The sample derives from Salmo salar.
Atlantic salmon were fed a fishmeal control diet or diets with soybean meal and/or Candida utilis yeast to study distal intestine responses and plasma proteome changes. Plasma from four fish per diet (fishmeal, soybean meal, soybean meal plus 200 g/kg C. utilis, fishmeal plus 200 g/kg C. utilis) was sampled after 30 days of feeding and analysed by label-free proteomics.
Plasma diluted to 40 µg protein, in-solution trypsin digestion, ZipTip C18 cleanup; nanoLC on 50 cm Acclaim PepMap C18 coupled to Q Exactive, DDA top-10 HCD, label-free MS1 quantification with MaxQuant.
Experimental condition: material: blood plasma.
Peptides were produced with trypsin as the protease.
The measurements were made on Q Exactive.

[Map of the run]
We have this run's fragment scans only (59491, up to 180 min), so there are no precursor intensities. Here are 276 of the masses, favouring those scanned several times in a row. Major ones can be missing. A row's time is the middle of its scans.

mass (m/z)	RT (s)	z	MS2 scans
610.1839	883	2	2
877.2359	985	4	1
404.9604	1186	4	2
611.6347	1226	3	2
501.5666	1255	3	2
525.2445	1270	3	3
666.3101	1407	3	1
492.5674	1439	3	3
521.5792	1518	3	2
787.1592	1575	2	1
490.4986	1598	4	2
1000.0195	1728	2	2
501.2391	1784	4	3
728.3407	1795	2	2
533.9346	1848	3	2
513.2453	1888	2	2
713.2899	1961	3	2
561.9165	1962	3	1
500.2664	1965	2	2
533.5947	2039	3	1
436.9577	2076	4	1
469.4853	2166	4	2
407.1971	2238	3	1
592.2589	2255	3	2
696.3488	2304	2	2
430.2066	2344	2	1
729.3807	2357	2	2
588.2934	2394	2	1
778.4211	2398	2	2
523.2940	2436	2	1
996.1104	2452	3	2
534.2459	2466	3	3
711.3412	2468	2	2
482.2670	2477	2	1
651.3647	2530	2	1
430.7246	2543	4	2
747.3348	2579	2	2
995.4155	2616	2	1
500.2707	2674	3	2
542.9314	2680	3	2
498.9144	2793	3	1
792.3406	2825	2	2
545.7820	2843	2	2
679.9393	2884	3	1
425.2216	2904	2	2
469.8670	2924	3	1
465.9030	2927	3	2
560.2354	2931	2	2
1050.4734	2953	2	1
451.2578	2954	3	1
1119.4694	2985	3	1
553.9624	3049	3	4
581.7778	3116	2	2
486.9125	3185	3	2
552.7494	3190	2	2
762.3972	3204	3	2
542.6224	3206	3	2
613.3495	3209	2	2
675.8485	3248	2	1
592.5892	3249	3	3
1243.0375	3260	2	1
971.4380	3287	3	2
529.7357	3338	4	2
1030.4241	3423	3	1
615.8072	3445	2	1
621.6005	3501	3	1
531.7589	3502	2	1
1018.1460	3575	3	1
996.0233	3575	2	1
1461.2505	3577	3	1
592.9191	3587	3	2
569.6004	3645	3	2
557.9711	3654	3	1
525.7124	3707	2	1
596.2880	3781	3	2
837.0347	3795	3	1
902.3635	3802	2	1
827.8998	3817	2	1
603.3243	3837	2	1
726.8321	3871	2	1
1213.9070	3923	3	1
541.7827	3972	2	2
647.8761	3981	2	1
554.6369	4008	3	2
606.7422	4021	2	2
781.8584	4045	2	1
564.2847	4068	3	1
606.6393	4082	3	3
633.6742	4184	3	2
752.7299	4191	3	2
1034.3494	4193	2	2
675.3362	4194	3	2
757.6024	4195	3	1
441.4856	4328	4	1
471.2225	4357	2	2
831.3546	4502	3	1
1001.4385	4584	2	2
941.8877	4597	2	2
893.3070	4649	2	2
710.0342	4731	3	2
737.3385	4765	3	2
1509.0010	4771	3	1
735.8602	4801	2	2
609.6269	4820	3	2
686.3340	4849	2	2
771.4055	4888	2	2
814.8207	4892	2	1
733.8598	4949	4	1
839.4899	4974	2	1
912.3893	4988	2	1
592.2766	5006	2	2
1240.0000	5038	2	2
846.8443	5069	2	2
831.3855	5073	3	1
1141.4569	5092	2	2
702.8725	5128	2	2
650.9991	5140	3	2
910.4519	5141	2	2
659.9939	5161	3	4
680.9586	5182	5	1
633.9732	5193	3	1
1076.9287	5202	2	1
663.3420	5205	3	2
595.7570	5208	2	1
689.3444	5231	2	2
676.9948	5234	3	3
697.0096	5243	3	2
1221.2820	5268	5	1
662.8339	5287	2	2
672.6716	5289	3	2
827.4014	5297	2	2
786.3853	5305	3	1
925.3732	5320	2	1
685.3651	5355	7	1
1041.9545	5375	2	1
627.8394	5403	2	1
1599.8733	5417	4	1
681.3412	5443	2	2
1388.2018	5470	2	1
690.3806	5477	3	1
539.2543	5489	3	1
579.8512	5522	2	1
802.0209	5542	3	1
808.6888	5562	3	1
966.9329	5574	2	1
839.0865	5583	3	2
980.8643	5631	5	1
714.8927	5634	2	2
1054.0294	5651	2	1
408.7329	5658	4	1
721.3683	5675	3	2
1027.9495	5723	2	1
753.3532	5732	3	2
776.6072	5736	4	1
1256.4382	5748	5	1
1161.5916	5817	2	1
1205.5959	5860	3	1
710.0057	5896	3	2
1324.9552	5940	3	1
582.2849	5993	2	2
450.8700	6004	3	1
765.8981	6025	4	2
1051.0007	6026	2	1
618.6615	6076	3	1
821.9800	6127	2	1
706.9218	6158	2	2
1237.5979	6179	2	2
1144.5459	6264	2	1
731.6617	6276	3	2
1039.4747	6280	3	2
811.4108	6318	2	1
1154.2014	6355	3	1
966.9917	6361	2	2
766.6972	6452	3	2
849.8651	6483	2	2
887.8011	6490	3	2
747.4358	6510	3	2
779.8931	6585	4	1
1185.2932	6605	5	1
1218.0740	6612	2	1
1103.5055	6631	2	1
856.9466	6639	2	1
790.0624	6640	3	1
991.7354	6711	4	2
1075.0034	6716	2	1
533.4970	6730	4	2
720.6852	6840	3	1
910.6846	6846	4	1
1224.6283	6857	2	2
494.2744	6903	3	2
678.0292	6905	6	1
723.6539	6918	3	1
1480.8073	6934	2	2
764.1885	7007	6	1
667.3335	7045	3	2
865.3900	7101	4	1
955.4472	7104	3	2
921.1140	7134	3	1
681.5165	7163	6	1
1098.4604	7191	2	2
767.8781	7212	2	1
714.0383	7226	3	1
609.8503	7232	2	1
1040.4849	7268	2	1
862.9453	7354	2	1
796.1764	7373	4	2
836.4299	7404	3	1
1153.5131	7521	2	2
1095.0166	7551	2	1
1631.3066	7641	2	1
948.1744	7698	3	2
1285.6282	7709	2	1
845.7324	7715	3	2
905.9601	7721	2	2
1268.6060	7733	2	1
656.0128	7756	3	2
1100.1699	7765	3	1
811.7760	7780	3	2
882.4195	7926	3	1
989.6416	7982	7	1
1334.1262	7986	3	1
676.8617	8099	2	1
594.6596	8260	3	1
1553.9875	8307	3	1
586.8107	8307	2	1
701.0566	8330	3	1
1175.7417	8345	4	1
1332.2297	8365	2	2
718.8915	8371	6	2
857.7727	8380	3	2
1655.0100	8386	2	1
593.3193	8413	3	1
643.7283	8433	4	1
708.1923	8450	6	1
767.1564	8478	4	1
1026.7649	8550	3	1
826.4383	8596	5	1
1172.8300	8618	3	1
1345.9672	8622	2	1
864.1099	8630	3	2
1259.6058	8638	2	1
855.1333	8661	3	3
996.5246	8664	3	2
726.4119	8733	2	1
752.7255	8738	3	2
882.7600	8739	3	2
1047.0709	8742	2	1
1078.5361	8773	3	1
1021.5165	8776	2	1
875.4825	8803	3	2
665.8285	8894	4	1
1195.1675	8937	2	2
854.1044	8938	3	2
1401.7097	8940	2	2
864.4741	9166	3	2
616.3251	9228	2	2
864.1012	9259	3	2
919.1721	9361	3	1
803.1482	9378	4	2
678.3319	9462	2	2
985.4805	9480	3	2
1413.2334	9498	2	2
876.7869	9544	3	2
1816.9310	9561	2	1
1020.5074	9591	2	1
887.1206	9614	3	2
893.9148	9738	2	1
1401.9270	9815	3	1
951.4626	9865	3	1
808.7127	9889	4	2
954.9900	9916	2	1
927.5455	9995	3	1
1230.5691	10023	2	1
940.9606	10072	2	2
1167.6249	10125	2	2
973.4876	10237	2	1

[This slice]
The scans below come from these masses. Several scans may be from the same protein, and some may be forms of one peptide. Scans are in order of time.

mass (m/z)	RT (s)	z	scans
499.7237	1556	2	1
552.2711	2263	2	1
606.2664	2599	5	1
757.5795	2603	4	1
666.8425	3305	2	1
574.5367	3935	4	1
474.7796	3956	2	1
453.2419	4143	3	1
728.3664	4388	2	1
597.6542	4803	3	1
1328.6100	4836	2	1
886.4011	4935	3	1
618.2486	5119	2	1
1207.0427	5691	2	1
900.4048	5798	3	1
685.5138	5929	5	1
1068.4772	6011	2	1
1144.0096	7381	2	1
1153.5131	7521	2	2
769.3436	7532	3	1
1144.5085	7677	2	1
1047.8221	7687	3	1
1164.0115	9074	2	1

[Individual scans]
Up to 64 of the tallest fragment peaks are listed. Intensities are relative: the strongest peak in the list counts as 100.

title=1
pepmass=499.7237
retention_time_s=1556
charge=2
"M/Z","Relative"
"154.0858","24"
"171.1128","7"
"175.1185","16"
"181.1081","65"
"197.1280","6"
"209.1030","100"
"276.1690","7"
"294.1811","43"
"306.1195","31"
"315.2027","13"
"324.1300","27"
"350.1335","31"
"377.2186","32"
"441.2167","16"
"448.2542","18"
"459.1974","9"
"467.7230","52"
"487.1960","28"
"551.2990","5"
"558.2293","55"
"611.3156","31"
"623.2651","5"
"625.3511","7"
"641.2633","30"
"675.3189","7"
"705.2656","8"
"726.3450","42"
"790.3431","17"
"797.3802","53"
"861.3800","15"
Assignment: HADYAM[+15.9949]FK
Estimated probability: 0.99
Other contenders: none
Protein: Fibrinogen gamma chain (fgg, A0A1S3RF10)
Explained peaks: a2 at 181.1081; b2 at 209.1030; y2-H2O at 276.1690; y2 at 294.1811; b3-H2O at 306.1195; b3 at 324.1300; ADY internal at 350.1335; y3-CH4SO at 377.2186; y3 at 441.2167; y4-CH4SO at 448.2542; a4 at 459.1974; precursor-CH4SO 2+ at 467.7230; b4 at 487.1960; b5 at 558.2293; y5-CH4SO at 611.3156; b6-CH4SO at 641.2633; y5 at 675.3189; b6 at 705.2656; y6-CH4SO at 726.3450; y6 at 790.3431; y7-CH4SO at 797.3802; y7 at 861.3800

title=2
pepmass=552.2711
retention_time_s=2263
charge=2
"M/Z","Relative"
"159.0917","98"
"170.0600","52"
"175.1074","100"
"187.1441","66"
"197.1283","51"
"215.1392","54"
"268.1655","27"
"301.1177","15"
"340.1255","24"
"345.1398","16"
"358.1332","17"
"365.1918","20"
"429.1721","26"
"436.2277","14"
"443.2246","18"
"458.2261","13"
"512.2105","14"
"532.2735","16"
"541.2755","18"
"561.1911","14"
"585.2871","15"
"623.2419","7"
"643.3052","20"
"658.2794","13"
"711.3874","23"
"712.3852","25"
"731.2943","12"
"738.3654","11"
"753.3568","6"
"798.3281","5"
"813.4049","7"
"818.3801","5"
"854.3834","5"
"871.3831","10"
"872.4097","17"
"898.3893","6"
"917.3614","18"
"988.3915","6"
Assignment: ITAGDGQQTGGV
Estimated probability: 0.99
Other contenders: none
Protein: Fibrinogen gamma chain (fgg, A0A1S3RF10)
Explained peaks: y2 at 175.1074; a2 at 187.1441; b2-H2O at 197.1283; b2 at 215.1392; b3-H2O at 268.1655; TAGD internal at 345.1398; GDGQ internal at 358.1332; DGQQ internal at 429.1721; y5-H2O at 443.2246; b5 at 458.2261; b7 at 643.3052; b8-H2O at 753.3568; y10-H2O at 871.3831; b9 at 872.4097

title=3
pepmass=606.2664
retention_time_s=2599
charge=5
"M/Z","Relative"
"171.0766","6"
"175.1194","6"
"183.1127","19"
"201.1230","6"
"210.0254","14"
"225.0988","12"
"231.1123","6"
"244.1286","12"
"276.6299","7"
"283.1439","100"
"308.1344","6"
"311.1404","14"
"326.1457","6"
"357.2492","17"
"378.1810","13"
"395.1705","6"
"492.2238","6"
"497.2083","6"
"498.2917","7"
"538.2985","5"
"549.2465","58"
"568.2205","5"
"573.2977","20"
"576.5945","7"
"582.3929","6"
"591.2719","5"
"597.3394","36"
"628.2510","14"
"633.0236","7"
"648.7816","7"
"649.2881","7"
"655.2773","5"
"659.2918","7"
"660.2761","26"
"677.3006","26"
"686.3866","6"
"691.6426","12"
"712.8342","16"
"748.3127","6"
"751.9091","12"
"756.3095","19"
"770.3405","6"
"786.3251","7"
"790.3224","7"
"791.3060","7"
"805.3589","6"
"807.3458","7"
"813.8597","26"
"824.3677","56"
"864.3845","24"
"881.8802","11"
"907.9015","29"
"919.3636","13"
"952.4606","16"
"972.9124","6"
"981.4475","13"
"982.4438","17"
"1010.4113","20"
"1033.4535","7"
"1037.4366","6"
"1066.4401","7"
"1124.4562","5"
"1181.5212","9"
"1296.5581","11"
Assignment: FYTSHNGMQFSTSDKDNDKFQGNC[+57.0215]AK
Estimated probability: 0.99
Other contenders: none
Protein: Fibrinogen gamma chain (fgg, A0A1S3RF10)
Explained peaks: y2-NH3 at 201.1230; SH internal at 225.0988; DK internal at 244.1286; a2 at 283.1439; TSH-H2O internal at 308.1344; b2 at 311.1404; TSH internal at 326.1457; y3 at 378.1810; b7-H2O 2+ at 395.1705; y4 at 492.2238; y5 at 549.2465; y15 3+ at 576.5945; y10 2+ at 591.2719; y11 2+ at 648.7816; y11 2+ isotope at 649.2881; y6-NH3 at 660.2761; y6 at 677.3006; y12 2+ at 712.8342; y13 2+ at 770.3405; b7-NH3 at 790.3224; y14-NH3 2+ at 805.3589; b7 at 807.3458; y14 2+ at 813.8597; y7 at 824.3677; y15 2+ at 864.3845; y16 2+ at 907.9015; y8 at 952.4606; y17-NH3 2+ at 972.9124; y17 2+ at 981.4475; b9 at 1066.4401; y10 at 1181.5212; y11 at 1296.5581

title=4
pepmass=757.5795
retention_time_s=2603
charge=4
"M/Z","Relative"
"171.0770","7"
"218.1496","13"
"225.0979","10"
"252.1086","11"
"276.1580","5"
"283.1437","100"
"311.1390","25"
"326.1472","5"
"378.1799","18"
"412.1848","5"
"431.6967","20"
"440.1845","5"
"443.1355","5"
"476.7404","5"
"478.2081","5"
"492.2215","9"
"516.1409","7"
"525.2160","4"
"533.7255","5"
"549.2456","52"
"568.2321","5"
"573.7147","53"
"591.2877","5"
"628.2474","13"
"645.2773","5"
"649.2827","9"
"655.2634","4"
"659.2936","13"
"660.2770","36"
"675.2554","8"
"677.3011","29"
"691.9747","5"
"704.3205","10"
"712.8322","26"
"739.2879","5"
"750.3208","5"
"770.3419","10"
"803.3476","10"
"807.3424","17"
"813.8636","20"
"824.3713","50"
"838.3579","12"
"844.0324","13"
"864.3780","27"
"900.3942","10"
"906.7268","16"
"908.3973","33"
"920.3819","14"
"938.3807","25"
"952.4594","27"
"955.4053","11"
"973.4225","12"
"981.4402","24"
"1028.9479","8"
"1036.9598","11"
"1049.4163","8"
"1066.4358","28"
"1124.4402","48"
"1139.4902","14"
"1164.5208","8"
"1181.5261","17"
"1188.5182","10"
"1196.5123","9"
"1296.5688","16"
Same neutral mass as scan 3, at another charge and at about the same time. The peaks in common include scan 3's y8, y10, y11, y12 2+, y13 2+, y14 2+, y15 2+ and y17 2+.
Assignment: FYTSHNGMQFSTSDKDNDKFQGNC[+57.0215]AK
Estimated probability: 0.99
Other contenders: none
Protein: Fibrinogen gamma chain (fgg, A0A1S3RF10)
Explained peaks: y2 at 218.1496; SH internal at 225.0979; HN internal at 252.1086; a2 at 283.1437; b2 at 311.1390; TSH internal at 326.1472; y3 at 378.1799; b3 at 412.1848; TSHN internal at 440.1845; y8 2+ at 476.7404; y4 at 492.2215; b9-NH3 2+ at 525.2160; b9 2+ at 533.7255; y5 at 549.2456; y6-NH3 at 660.2770; y6 at 677.3011; y12-NH3 2+ at 704.3205; y12 2+ at 712.8322; b6 at 750.3208; y13 2+ at 770.3419; b7 at 807.3424; y14 2+ at 813.8636; y7 at 824.3713; y15 2+ at 864.3780; b8-H2O at 920.3819; b8 at 938.3807; y8 at 952.4594; y17 2+ at 981.4402; y18-NH3 2+ at 1036.9598; b9-NH3 at 1049.4163; b9 at 1066.4358; y20 2+ at 1139.4902; y10-NH3 at 1164.5208; y10 at 1181.5261; y21 2+ at 1196.5123; y11 at 1296.5688

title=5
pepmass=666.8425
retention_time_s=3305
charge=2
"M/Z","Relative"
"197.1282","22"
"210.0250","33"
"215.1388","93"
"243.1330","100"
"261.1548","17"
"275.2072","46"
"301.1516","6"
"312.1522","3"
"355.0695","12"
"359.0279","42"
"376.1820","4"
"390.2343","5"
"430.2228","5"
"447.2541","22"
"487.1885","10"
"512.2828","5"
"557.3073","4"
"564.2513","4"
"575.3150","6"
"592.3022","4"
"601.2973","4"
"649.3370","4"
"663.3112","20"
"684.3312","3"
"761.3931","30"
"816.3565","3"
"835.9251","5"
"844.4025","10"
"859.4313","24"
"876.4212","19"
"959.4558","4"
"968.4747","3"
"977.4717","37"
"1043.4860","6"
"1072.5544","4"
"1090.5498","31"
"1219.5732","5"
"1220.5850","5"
Assignment: IELTDWQGN[+0.9840]KK
Estimated probability: 0.95
Other contenders: none
Protein: Fibrinogen gamma chain (fgg, A0A1S3RF10)
Explained peaks: a2 at 215.1388; b2 at 243.1330; y2 at 275.2072; GN[+0.9840]K internal at 301.1516; y3 at 390.2343; y4-NH3 at 430.2228; y4 at 447.2541; y5 at 575.3150; y10-H2O 2+ at 601.2973; y6 at 761.3931; y7 at 876.4212; y8-H2O at 959.4558; y8 at 977.4717; y9-H2O at 1072.5544; y9 at 1090.5498

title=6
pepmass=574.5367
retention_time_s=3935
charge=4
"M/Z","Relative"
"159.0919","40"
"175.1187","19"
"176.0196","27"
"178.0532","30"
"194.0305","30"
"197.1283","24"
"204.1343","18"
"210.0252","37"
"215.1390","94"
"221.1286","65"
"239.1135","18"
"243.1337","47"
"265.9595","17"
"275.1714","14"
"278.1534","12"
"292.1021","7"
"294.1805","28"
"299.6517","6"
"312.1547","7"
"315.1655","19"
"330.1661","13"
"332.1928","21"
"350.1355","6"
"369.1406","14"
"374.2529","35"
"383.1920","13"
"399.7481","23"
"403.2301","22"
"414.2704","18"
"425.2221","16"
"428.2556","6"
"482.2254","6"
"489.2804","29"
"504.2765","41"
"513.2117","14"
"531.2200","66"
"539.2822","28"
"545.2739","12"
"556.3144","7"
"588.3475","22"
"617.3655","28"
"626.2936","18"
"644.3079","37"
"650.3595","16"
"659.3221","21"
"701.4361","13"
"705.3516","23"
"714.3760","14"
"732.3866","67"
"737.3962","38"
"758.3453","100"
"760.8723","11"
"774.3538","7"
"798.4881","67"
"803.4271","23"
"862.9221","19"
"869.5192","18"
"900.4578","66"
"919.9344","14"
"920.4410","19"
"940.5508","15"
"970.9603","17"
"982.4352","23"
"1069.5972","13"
Assignment: IELTDWQGNKKHADYAMFK
Estimated probability: 0.90
Other contenders: none
Protein: Fibrinogen gamma chain (fgg, A0A1S3RF10)
Explained peaks: immonium W at 159.0919; a2 at 215.1390; b2 at 243.1337; y2 at 294.1805; y5 2+ at 330.1661; ADY internal at 350.1355; y3 at 425.2221; y5 at 659.3221; y12 2+ at 705.3516; y13-NH3 2+ at 760.8723; y6 at 774.3538; y15 2+ at 919.9344; y15 2+ isotope at 920.4410; y8 at 982.4352
Looks chimeric with: HTYEINYADLTANAK [z=3] - b2 at 239.1135; y3 at 332.1928; y4 at 403.2301; y5 at 504.2765; b4 at 531.2200; y6 at 617.3655; b5 at 644.3079; y7 at 732.3866; b6 at 758.3453; y8 at 803.4271

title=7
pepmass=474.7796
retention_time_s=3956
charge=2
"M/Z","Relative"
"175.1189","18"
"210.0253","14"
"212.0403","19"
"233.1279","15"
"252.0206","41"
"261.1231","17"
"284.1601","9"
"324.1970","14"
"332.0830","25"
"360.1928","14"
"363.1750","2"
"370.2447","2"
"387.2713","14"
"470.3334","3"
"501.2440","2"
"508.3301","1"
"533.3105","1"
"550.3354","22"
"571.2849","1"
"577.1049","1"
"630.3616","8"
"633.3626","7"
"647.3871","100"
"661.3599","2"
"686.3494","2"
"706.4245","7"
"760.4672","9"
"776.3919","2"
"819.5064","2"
Assignment: STIPYVLR
Estimated probability: 0.99
Other contenders: none
Protein: Fibrinogen gamma chain (fgg, A0A1S3RF10)
Explained peaks: y1 at 175.1189; PY-CO internal at 233.1279; PY internal at 261.1231; b3-H2O at 284.1601; y5 2+ at 324.1970; PYV internal at 360.1928; y3-NH3 at 370.2447; y3 at 387.2713; y4-NH3 at 533.3105; y4 at 550.3354; y5-NH3 at 630.3616; a6 at 633.3626; y5 at 647.3871; b6 at 661.3599; y6 at 760.4672

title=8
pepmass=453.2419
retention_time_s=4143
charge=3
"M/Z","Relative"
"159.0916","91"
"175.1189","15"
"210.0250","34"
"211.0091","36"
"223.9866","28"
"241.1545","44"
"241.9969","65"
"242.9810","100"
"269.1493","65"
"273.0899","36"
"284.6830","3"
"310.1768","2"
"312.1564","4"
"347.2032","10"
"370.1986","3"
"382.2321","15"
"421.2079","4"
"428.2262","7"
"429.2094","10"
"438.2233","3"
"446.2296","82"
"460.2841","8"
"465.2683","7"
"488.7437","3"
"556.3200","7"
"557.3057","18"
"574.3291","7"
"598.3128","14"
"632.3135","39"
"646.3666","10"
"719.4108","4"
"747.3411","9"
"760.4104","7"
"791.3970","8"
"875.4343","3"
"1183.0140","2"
Assignment: [+26.0157]-IELTDWQGNKK
Estimated probability: 0.85
Other contenders: none
Protein: Fibrinogen gamma chain (fgg, A0A1S3RF10)
Explained peaks: immonium W at 159.0916; a2 at 241.1545; b2 at 269.1493; b3 at 382.2321; QGNK internal at 428.2262; y7-H2O 2+ at 429.2094; y7 2+ at 438.2233; b4-H2O at 465.2683; y8 2+ at 488.7437; y5-NH3 at 557.3057; y5 at 574.3291; b5 at 598.3128; y6 at 760.4104; y7 at 875.4343

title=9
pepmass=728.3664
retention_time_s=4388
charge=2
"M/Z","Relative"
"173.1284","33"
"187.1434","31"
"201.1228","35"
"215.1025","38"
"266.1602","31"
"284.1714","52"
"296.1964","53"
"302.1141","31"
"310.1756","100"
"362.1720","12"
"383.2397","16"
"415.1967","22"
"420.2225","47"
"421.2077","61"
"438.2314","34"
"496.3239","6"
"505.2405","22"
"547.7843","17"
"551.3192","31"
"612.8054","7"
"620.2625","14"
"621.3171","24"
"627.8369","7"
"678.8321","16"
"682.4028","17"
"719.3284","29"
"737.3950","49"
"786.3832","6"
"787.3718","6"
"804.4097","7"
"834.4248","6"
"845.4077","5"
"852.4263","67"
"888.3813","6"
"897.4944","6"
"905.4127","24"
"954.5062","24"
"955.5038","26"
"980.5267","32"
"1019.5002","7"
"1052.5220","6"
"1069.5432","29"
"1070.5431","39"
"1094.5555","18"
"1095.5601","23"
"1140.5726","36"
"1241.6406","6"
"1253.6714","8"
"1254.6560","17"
Assignment: VDFNKDWIQYK
Estimated probability: 0.99
Other contenders: none
Protein: Fibrinogen gamma chain (fgg, A0A1S3RF10)
Explained peaks: b2 at 215.1025; DW internal at 302.1141; y2 at 310.1756; b3 at 362.1720; DWI internal at 415.1967; y3-H2O at 420.2225; y3-NH3 at 421.2077; y3 at 438.2314; DFNK internal at 505.2405; y8 2+ at 547.7843; y4 at 551.3192; y9-NH3 2+ at 612.8054; y9 2+ at 621.3171; y10 2+ at 678.8321; b6 at 719.3284; y5 at 737.3950; y6-H2O at 834.4248; y6 at 852.4263; b7-NH3 at 888.3813; b7 at 905.4127; y7 at 980.5267; y8 at 1094.5555; y8 isotope at 1095.5601; y9 at 1241.6406

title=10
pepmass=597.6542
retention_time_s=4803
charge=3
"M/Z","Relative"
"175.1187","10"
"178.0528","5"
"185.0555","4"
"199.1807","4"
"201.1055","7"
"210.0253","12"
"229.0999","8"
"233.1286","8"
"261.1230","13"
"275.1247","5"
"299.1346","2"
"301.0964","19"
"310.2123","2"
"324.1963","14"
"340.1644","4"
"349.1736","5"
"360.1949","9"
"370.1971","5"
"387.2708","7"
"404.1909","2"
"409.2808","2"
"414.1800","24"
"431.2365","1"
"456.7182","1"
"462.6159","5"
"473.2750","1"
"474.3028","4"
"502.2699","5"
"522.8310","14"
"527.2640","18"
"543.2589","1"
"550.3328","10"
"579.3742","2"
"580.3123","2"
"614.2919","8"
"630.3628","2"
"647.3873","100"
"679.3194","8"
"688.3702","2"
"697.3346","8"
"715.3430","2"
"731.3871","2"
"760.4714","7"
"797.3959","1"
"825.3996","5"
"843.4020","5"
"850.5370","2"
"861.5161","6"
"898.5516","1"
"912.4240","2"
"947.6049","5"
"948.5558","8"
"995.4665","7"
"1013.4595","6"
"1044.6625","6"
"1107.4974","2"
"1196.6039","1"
Relative to scan 7, the neutral mass is about 842.40 Da heavier. Recurring here: scan 7's y1, y3, y4, y5, y5 2+ and y6.
Assignment: M[+15.9949]H[+15.9949]LLSTQSTIPYVLR
Estimated probability: 0.90
Other contenders: none
Protein: Fibrinogen gamma chain (fgg, A0A1S3RF10)
Explained peaks: y1 at 175.1187; PY-CO internal at 233.1286; PY internal at 261.1230; b2 at 301.0964; y5 2+ at 324.1963; b6-H2O 2+ at 349.1736; y3 at 387.2708; b3 at 414.1800; b8-H2O 2+ at 456.7182; IPYV internal at 473.2750; b4 at 527.2640; y4 at 550.3328; b5 at 614.2919; y5-NH3 at 630.3628; y5 at 647.3873; b6-H2O at 697.3346; b6 at 715.3430; y6 at 760.4714; b7 at 843.4020; y7 at 861.5161; b8-H2O at 912.4240; y8 at 948.5558

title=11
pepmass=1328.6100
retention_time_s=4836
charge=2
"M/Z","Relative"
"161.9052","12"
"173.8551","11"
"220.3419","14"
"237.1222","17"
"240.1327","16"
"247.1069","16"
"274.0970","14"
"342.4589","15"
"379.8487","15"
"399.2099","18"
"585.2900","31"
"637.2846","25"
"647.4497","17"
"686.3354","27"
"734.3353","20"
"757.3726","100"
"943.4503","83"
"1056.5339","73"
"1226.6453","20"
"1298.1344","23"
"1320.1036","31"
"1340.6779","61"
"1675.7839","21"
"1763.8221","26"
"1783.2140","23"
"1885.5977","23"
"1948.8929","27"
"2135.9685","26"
Assignment: YTEKDAGESGYDNGIIWATWHSR
Estimated probability: 0.99
Other contenders: none
Protein: Fibrinogen gamma chain (fgg, A0A1S3RF10)
Explained peaks: a2 at 237.1222; b2-H2O at 247.1069; y3 at 399.2099; y4 at 585.2900; b5 at 637.2846; y5 at 686.3354; y6 at 757.3726; y7 at 943.4503; y8 at 1056.5339; y10 at 1226.6453; precursor-NH3 2+ at 1320.1036; y11 at 1340.6779; y14 at 1675.7839; y17 at 1948.8929

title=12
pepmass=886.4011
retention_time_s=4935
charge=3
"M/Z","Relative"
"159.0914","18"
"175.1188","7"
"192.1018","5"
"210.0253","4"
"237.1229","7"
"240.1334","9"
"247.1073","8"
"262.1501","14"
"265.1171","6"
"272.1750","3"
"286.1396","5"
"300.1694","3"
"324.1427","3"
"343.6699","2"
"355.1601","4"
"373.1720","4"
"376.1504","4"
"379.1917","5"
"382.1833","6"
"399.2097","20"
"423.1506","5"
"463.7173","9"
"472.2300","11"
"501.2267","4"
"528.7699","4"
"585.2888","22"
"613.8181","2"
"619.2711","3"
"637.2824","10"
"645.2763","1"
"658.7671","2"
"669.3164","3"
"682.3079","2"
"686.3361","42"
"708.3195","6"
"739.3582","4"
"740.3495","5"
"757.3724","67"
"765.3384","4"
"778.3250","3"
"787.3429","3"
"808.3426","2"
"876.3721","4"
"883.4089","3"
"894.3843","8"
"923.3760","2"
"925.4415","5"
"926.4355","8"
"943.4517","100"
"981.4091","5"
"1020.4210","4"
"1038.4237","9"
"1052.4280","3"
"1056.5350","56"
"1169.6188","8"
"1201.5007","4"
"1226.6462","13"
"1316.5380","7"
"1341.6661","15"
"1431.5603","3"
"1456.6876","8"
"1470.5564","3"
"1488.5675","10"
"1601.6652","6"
Compared with scan 11, this peptide measures about 0.98 Da heavier. Shared peaks include that scan's b5, y3, y4, y5, y6, y7, y8 and y10. Moved by the same mass: that scan's y11 to 1341.6661.
Assignment: YTEKDAGESGYDN[+0.9840]GIIWATWHSR
Estimated probability: 0.99
Other contenders: none
Protein: Fibrinogen gamma chain (fgg, A0A1S3RF10)
Explained peaks: immonium W at 159.0914; y1 at 175.1188; a2 at 237.1229; b2-H2O at 247.1073; y2 at 262.1501; b2 at 265.1171; IW-CO internal at 272.1750; N[+0.9840]GI internal at 286.1396; IW internal at 300.1694; WH internal at 324.1427; y5 2+ at 343.6699; EKD-H2O internal at 355.1601; EKD internal at 373.1720; b3-H2O at 376.1504; y6 2+ at 379.1917; y3-NH3 at 382.1833; y3 at 399.2097; SGYD internal at 423.1506; y7-NH3 2+ at 463.7173; y7 2+ at 472.2300; y8 2+ at 528.7699; y4 at 585.2888; y10 2+ at 613.8181; b5-H2O at 619.2711; b5 at 637.2824; b12 2+ at 658.7671; y5-NH3 at 669.3164; y5 at 686.3361; b6 at 708.3195; y6-H2O at 739.3582; y6-NH3 at 740.3495; y6 at 757.3724; b7 at 765.3384; b8-H2O at 876.3721; b8 at 894.3843; y7-H2O at 925.4415; y7-NH3 at 926.4355; y7 at 943.4517; b9 at 981.4091; b10-H2O at 1020.4210; b10 at 1038.4237; y8 at 1056.5350; y9 at 1169.6188; b11 at 1201.5007; y10 at 1226.6462; b12 at 1316.5380; y11 at 1341.6661; b13 at 1431.5603; y12 at 1456.6876; b14-H2O at 1470.5564; b14 at 1488.5675; b15 at 1601.6652

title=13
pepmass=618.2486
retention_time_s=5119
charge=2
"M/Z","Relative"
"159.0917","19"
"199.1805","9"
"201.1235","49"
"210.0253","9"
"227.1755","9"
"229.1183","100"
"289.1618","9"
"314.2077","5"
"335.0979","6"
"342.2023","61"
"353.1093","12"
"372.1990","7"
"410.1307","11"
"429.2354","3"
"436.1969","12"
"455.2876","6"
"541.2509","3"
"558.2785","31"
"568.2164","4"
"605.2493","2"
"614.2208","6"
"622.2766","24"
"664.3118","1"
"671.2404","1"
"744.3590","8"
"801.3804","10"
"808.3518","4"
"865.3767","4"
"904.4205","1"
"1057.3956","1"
Assignment: [-17.0265]-QDGSGWWM[+15.9949]NR
Estimated probability: 0.99
Other contenders: none
Protein: Fibrinogen gamma chain (fgg, A0A1S3RF10)
Explained peaks: immonium W at 159.0917; y2 at 289.1618; b4-H2O at 353.1093; y3-CH4SO at 372.1990; b5-H2O at 410.1307; y3 at 436.1969; y4-CH4SO at 558.2785; y4-NH3 at 605.2493; b6 at 614.2208; y4 at 622.2766; y5-CH4SO at 744.3590; y6-CH4SO at 801.3804; y5 at 808.3518; y6 at 865.3767

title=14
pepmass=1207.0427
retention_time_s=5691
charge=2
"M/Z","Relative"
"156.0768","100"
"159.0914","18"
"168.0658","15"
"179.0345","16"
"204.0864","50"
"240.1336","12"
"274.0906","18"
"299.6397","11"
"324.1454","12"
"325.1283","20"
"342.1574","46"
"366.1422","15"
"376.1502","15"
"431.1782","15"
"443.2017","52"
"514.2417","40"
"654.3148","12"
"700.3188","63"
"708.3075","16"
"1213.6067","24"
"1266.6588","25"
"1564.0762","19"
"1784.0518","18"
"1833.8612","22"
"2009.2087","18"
Relative to scan 11, this peptide measures about 243.13 Da lighter. Moved by the same mass: that scan's y3 to 156.0768 (y1 here), y4 to 342.1574 (y2 here), y5 to 443.2017 (y3 here), y6 to 514.2417 (y4 here), y7 to 700.3188 (y5 here).
Assignment: YTEKDAGESGYDNGIIWATWH
Estimated probability: 0.90
Other contenders: none
Protein: Fibrinogen gamma chain (fgg, A0A1S3RF10)
Explained peaks: y1 at 156.0768; immonium W at 159.0914; y2-H2O at 324.1454; y2 at 342.1574; b3-H2O at 376.1502; y3 at 443.2017; y4 at 514.2417; y5 at 700.3188; b6 at 708.3075

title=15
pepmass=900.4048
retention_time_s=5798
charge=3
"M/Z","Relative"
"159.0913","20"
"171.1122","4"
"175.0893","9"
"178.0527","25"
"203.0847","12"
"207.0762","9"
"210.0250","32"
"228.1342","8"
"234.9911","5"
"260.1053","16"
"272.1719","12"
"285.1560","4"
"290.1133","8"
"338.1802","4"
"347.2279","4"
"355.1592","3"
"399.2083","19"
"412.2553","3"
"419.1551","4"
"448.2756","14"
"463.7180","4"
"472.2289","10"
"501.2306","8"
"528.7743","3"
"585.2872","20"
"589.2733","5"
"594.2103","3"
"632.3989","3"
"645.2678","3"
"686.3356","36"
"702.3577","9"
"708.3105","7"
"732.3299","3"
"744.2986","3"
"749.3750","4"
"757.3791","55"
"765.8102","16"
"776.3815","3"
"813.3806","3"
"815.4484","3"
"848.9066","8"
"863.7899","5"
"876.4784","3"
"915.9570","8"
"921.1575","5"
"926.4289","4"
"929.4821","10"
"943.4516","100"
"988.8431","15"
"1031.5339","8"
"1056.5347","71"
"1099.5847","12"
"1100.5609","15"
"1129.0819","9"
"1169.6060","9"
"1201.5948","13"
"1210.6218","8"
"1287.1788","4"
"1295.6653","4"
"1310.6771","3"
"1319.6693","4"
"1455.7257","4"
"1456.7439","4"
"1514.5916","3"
Assignment: [+43.0058]-YTEKDAGESGYDNGIIWATWHSR
Estimated probability: 0.40
Other contenders: none
Protein: Fibrinogen gamma chain (fgg, A0A1S3RF10), if the peptide is right
Explained peaks: immonium W at 159.0913; GI internal at 171.1122; b1 at 207.0762; NGI internal at 285.1560; b2-H2O at 290.1133; y3 at 399.2083; b3-H2O at 419.1551; y7-NH3 2+ at 463.7180; y7 2+ at 472.2289; y8 2+ at 528.7743; y4 at 585.2872; y5 at 686.3356; y6 at 757.3791; b14 2+ at 765.8102; y7-NH3 at 926.4289; y7 at 943.4516; y8 at 1056.5347; y9 at 1169.6060; y12 at 1455.7257

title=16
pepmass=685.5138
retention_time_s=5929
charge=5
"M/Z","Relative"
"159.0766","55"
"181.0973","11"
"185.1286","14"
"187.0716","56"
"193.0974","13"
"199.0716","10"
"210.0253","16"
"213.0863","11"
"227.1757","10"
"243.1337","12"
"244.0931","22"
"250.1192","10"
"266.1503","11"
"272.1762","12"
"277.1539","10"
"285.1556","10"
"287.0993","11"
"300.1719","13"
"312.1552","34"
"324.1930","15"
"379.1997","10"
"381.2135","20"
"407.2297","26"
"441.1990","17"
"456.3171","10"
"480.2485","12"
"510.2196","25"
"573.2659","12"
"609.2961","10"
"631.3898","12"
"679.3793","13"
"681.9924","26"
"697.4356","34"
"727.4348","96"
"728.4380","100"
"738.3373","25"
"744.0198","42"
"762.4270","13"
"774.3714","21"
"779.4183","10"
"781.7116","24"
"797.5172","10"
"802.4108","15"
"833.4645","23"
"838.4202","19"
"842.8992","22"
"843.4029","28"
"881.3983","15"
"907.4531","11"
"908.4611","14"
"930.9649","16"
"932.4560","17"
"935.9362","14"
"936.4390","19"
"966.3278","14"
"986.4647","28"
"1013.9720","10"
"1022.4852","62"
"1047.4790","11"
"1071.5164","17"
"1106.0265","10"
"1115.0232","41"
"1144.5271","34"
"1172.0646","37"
Assignment: DAGESGYDN[+0.9840]GIIWATWHSRWYSMKETTMK isolated at M+2
Estimated probability: 0.60
Other contenders: DAGESGYDNGIIWATWHSRWYSMKETTMK isolated at M+3 0.30
Protein: Fibrinogen gamma chain (fgg, A0A1S3RF10)
Explained peaks (first sequence): a2 at 159.0766; y3-H2O 2+ at 181.0973; b2 at 187.0716; b3 at 244.0931; y3 at 379.1997; y4 at 480.2485; y5 at 609.2961; y12 2+ at 774.3714; y13 2+ at 842.8992; y13 2+ isotope at 843.4029; y14 2+ at 935.9362; y14 2+ isotope at 936.4390; y15 2+ at 986.4647; y17-H2O 2+ at 1106.0265; y17 2+ at 1115.0232

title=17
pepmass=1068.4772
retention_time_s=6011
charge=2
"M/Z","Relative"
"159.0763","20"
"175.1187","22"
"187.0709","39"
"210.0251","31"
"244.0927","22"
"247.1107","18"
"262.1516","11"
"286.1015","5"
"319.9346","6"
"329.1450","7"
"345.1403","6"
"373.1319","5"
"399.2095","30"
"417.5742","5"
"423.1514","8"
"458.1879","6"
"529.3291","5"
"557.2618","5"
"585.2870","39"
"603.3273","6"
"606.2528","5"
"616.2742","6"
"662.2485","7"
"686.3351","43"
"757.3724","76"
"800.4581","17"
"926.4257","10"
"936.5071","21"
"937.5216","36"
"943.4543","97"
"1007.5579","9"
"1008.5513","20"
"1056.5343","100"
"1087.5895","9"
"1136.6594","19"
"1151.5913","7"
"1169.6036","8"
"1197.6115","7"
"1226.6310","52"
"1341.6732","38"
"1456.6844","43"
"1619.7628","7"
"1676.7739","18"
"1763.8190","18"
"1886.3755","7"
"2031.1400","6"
Compared with scan 12, the neutral mass is about 521.24 Da lighter. Recurring here: that scan's y5, y6, y7, y8, y9, y10, y11 and y12. Moved by the same mass: that scan's b7 to 244.0927 (b3 here).
Assignment: DAGESGYDN[+0.9840]GIIWATWHSR
Estimated probability: 0.99
Other contenders: none
Protein: Fibrinogen gamma chain (fgg, A0A1S3RF10)
Explained peaks: a2 at 159.0763; y1 at 175.1187; b2 at 187.0709; b3 at 244.0927; y2 at 262.1516; a4 at 345.1403; b4 at 373.1319; y3 at 399.2095; SGYD internal at 423.1514; y4 at 585.2870; b7-H2O at 662.2485; y5 at 686.3351; y6 at 757.3724; y7-NH3 at 926.4257; y7 at 943.4543; y8 at 1056.5343; y9-H2O at 1151.5913; y9 at 1169.6036; y10 at 1226.6310; y11 at 1341.6732; y12 at 1456.6844; y13 at 1619.7628; y14 at 1676.7739; y15 at 1763.8190

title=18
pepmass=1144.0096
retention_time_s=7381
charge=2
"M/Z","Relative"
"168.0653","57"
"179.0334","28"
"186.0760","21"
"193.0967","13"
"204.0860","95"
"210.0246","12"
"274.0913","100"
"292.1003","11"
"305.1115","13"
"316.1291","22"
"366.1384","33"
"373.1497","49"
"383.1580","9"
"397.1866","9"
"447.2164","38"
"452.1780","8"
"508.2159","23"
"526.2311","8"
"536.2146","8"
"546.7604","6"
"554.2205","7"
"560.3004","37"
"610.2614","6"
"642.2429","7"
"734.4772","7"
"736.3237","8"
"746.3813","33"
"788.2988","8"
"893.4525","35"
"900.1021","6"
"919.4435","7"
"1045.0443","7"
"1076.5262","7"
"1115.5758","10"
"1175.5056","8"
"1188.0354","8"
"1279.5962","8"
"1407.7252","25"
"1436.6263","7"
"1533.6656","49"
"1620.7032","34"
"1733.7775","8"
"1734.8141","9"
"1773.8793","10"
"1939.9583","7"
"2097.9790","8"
Assignment: EGFGYLSPD[-18.0106]DTTEFWLGNEK
Estimated probability: 0.15
Other contenders: EGFGYLSPDD[-18.0106]TTEFWLGNEK 0.15
Protein: Fibrinogen gamma chain (fgg, A0A1S3RF10), if the peptide is right
Explained peaks (first sequence): b3-H2O at 316.1291; b4-H2O at 373.1497; y4 at 447.2164; b5-H2O at 536.2146; b5 at 554.2205; y5 at 560.3004; b7-H2O at 736.3237; y6 at 746.3813; y7 at 893.4525; y12 at 1436.6263; y13 at 1533.6656; y14 at 1620.7032; y15 at 1733.7775

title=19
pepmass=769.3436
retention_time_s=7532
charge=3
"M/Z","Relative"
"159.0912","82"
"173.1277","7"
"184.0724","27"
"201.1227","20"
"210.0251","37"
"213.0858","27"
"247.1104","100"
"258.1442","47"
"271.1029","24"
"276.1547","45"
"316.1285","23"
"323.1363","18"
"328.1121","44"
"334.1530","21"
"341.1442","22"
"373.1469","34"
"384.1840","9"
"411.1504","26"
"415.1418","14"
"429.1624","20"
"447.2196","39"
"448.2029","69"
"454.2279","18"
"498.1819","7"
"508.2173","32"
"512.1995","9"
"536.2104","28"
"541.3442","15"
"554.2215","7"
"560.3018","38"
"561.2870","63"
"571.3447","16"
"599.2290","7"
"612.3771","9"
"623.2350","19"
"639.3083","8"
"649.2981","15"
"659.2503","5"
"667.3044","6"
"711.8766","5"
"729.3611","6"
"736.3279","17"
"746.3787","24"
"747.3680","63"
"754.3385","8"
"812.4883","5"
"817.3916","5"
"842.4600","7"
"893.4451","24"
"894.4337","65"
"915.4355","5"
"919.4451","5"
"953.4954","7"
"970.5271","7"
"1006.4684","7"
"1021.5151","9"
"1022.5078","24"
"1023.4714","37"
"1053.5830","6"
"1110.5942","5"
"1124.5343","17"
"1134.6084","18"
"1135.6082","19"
Assignment: EGFGYLSPDDTTEFWLGN[+0.9840]EK
Estimated probability: 0.98
Other contenders: none
Protein: Fibrinogen gamma chain (fgg, A0A1S3RF10)
Explained peaks: immonium W at 159.0912; LS-CO internal at 173.1277; LS internal at 201.1227; PD internal at 213.0858; y2-H2O at 258.1442; y2 at 276.1547; b3-H2O at 316.1285; PDD internal at 328.1121; FW internal at 334.1530; b4-H2O at 373.1469; SPDD internal at 415.1418; PDDT internal at 429.1624; y4 at 448.2029; b5-H2O at 536.2104; b5 at 554.2215; y5 at 561.2870; a6 at 639.3083; b6-H2O at 649.2981; PDDTTE internal at 659.2503; b6 at 667.3044; y6-H2O at 729.3611; b7-H2O at 736.3279; y6 at 747.3680; b7 at 754.3385; y7 at 894.4337; y8 at 1023.4714; y9 at 1124.5343

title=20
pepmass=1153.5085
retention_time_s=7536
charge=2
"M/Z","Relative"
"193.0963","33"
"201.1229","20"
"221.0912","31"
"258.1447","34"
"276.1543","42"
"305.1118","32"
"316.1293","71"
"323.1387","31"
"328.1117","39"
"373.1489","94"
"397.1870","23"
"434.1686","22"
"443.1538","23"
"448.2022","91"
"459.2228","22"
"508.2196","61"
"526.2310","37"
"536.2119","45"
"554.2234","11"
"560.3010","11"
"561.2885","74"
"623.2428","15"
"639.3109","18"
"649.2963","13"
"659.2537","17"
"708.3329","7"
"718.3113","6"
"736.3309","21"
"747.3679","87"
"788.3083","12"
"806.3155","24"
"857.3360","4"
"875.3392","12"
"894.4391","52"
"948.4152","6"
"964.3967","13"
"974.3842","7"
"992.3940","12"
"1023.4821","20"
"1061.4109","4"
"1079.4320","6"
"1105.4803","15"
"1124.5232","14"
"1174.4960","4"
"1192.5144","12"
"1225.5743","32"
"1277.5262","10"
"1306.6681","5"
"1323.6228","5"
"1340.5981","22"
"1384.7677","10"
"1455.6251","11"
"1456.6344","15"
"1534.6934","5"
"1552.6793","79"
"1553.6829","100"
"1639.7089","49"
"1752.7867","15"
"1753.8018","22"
The same neutral mass as scan 19, at another charge and at about the same time. The peaks in common include scan 19's b5, y2, y4, y5, y6, y7, y8 and y9.
Assignment: EGFGYLSPDDTTEFWLGN[+0.9840]EK
Estimated probability: 0.99
Other contenders: none
Protein: Fibrinogen gamma chain (fgg, A0A1S3RF10)
Explained peaks: GY-CO internal at 193.0963; LS internal at 201.1229; GY internal at 221.0912; y2-H2O at 258.1447; y2 at 276.1543; b3-H2O at 316.1293; PDD internal at 328.1117; b4-H2O at 373.1489; y4 at 448.2022; a5 at 526.2310; b5-H2O at 536.2119; b5 at 554.2234; y5 at 561.2885; b6-H2O at 649.2963; PDDTTE internal at 659.2537; b7-H2O at 736.3309; y6 at 747.3679; y7 at 894.4391; b9-H2O at 948.4152; y8 at 1023.4821; y9 at 1124.5232; y10 at 1225.5743; y11 at 1340.5981; y12 at 1455.6251; y12 isotope at 1456.6344; y13 at 1552.6793; y13 isotope at 1553.6829; y14 at 1639.7089; y15 at 1752.7867; y15 isotope at 1753.8018

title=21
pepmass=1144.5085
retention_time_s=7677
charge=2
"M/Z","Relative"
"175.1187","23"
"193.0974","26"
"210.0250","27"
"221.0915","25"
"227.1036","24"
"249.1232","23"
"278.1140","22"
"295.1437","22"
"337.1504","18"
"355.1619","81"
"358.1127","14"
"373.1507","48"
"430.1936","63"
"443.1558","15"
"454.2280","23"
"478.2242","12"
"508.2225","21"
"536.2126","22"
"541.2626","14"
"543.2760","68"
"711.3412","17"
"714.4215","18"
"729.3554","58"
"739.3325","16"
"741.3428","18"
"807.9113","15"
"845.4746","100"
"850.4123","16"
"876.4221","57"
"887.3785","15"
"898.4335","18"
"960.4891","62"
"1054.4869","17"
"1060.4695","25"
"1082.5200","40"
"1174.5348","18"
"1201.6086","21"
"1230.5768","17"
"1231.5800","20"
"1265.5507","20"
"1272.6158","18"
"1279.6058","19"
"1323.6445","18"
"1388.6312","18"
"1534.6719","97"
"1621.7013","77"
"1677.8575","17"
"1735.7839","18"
Assignment: EGFGYLSPDDTTEFWLGN[-17.0265]EK
Estimated probability: 0.35
Other contenders: none
Protein: Fibrinogen gamma chain (fgg, A0A1S3RF10), if the peptide is right
Explained peaks: GY-CO internal at 193.0974; GY internal at 221.0915; y3-H2O at 355.1619; b4-H2O at 373.1507; y4 at 430.1936; b5-H2O at 536.2126; y5 at 543.2760; y6-H2O at 711.3412; y6 at 729.3554; y7 at 876.4221; y13 at 1534.6719; y14 at 1621.7013

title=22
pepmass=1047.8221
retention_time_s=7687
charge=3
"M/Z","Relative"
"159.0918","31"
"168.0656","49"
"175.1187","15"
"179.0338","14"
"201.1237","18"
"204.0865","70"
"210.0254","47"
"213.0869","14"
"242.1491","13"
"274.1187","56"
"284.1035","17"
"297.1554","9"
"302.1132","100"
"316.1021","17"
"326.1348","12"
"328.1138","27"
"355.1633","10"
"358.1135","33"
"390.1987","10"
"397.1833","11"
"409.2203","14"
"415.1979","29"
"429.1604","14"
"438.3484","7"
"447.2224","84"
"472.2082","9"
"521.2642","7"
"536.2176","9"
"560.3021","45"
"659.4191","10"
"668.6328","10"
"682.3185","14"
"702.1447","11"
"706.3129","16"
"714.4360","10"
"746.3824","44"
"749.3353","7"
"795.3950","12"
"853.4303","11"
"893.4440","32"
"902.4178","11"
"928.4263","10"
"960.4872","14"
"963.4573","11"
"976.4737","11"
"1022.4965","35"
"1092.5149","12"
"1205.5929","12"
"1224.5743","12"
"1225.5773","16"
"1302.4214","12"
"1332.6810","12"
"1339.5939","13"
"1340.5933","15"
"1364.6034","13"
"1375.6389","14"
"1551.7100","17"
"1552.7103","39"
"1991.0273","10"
Assignment: DWIQYKEGFGYLSPDDTTEFWLGNEK isolated at M+3
Estimated probability: 0.99
Other contenders: none
Protein: Fibrinogen gamma chain (fgg, A0A1S3RF10)
Explained peaks: immonium W at 159.0918; LS internal at 201.1237; PD internal at 213.0869; IQ internal at 242.1491; a2 at 274.1187; b2-H2O at 284.1035; b2 at 302.1132; PDD internal at 328.1138; y3 at 390.1987; b3-H2O at 397.1833; b3 at 415.1979; PDDT internal at 429.1604; y4 at 447.2224; y5 at 560.3021; b5 at 706.3129; y6 at 746.3824; y7 at 893.4440; b7 at 963.4573; y8 at 1022.4965; b10 at 1224.5743; b10 isotope at 1225.5773; y11 at 1339.5939; y11 isotope at 1340.5933; y13 at 1551.7100; y13 isotope at 1552.7103

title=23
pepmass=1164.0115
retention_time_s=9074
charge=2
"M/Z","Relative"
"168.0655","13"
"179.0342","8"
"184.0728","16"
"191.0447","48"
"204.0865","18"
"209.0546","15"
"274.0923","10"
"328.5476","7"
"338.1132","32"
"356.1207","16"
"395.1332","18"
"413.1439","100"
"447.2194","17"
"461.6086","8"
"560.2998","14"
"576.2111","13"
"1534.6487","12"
Assignment: EGFGYLSPDDTTEFWLGNEK, carrying a sodium ion in place of a proton (+21.982 Da) at an undetermined site
Estimated probability: 0.40
Other contenders: none
Protein: Fibrinogen gamma chain (fgg, A0A1S3RF10), if the peptide is right
Explained peaks: b2-H2O at 191.0447; b2 at 209.0546; b3-H2O at 338.1132; b3 at 356.1207; b4-H2O at 395.1332; b4 at 413.1439; y4 at 447.2194; y5 at 560.2998; b5 at 576.2111; y13-NH3 at 1534.6487

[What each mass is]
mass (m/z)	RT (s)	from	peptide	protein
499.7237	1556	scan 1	HADYAM[+15.9949]FK	fgg
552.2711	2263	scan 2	ITAGDGQQTGGV	fgg
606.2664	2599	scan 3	FYTSHNGMQFSTSDKDNDKFQGNC[+57.0215]AK	fgg
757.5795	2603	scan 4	FYTSHNGMQFSTSDKDNDKFQGNC[+57.0215]AK	fgg
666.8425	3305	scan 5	IELTDWQGN[+0.9840]KK	fgg
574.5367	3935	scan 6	IELTDWQGNKKHADYAMFK	fgg
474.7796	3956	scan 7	STIPYVLR	fgg
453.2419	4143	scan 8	[+26.0157]-IELTDWQGNKK	fgg
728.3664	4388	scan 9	VDFNKDWIQYK	fgg
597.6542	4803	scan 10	M[+15.9949]H[+15.9949]LLSTQSTIPYVLR	fgg
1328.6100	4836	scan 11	YTEKDAGESGYDNGIIWATWHSR	fgg
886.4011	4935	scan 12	YTEKDAGESGYDN[+0.9840]GIIWATWHSR	fgg
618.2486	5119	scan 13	[-17.0265]-QDGSGWWM[+15.9949]NR	fgg
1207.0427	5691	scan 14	YTEKDAGESGYDNGIIWATWH	fgg
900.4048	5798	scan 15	[+43.0058]-YTEKDAGESGYDNGIIWATWHSR (only a guess)	fgg, if the peptide is right
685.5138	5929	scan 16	DAGESGYDN[+0.9840]GIIWATWHSRWYSMKETTMK isolated at M+2 (uncertain)	fgg
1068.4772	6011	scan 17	DAGESGYDN[+0.9840]GIIWATWHSR	fgg
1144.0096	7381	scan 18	EGFGYLSPD[-18.0106]DTTEFWLGNEK (only a guess)	fgg, if the peptide is right
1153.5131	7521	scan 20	EGFGYLSPDDTTEFWLGN[+0.9840]EK	fgg
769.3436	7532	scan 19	EGFGYLSPDDTTEFWLGN[+0.9840]EK	fgg
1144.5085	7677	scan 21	EGFGYLSPDDTTEFWLGN[-17.0265]EK (only a guess)	fgg, if the peptide is right
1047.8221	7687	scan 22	DWIQYKEGFGYLSPDDTTEFWLGNEK isolated at M+3	fgg
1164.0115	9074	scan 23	EGFGYLSPDDTTEFWLGNEK + a sodium ion in place of a proton (+21.982 Da) (site open) (only a guess)	fgg, if the peptide is right

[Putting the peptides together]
- Scans 1, 2, 3, 4, 5, 6, 7, 8, 9, 10, 11, 12, 13, 14, 16, 17, 19, 20 and 22: 15 peptides of Fibrinogen gamma chain (fgg, A0A1S3RF10). These scans cover residues 221-285, 322-357, 373-405 and 412-423 of its 429 residues. Scans 15, 18, 21 and 23 may belong here too.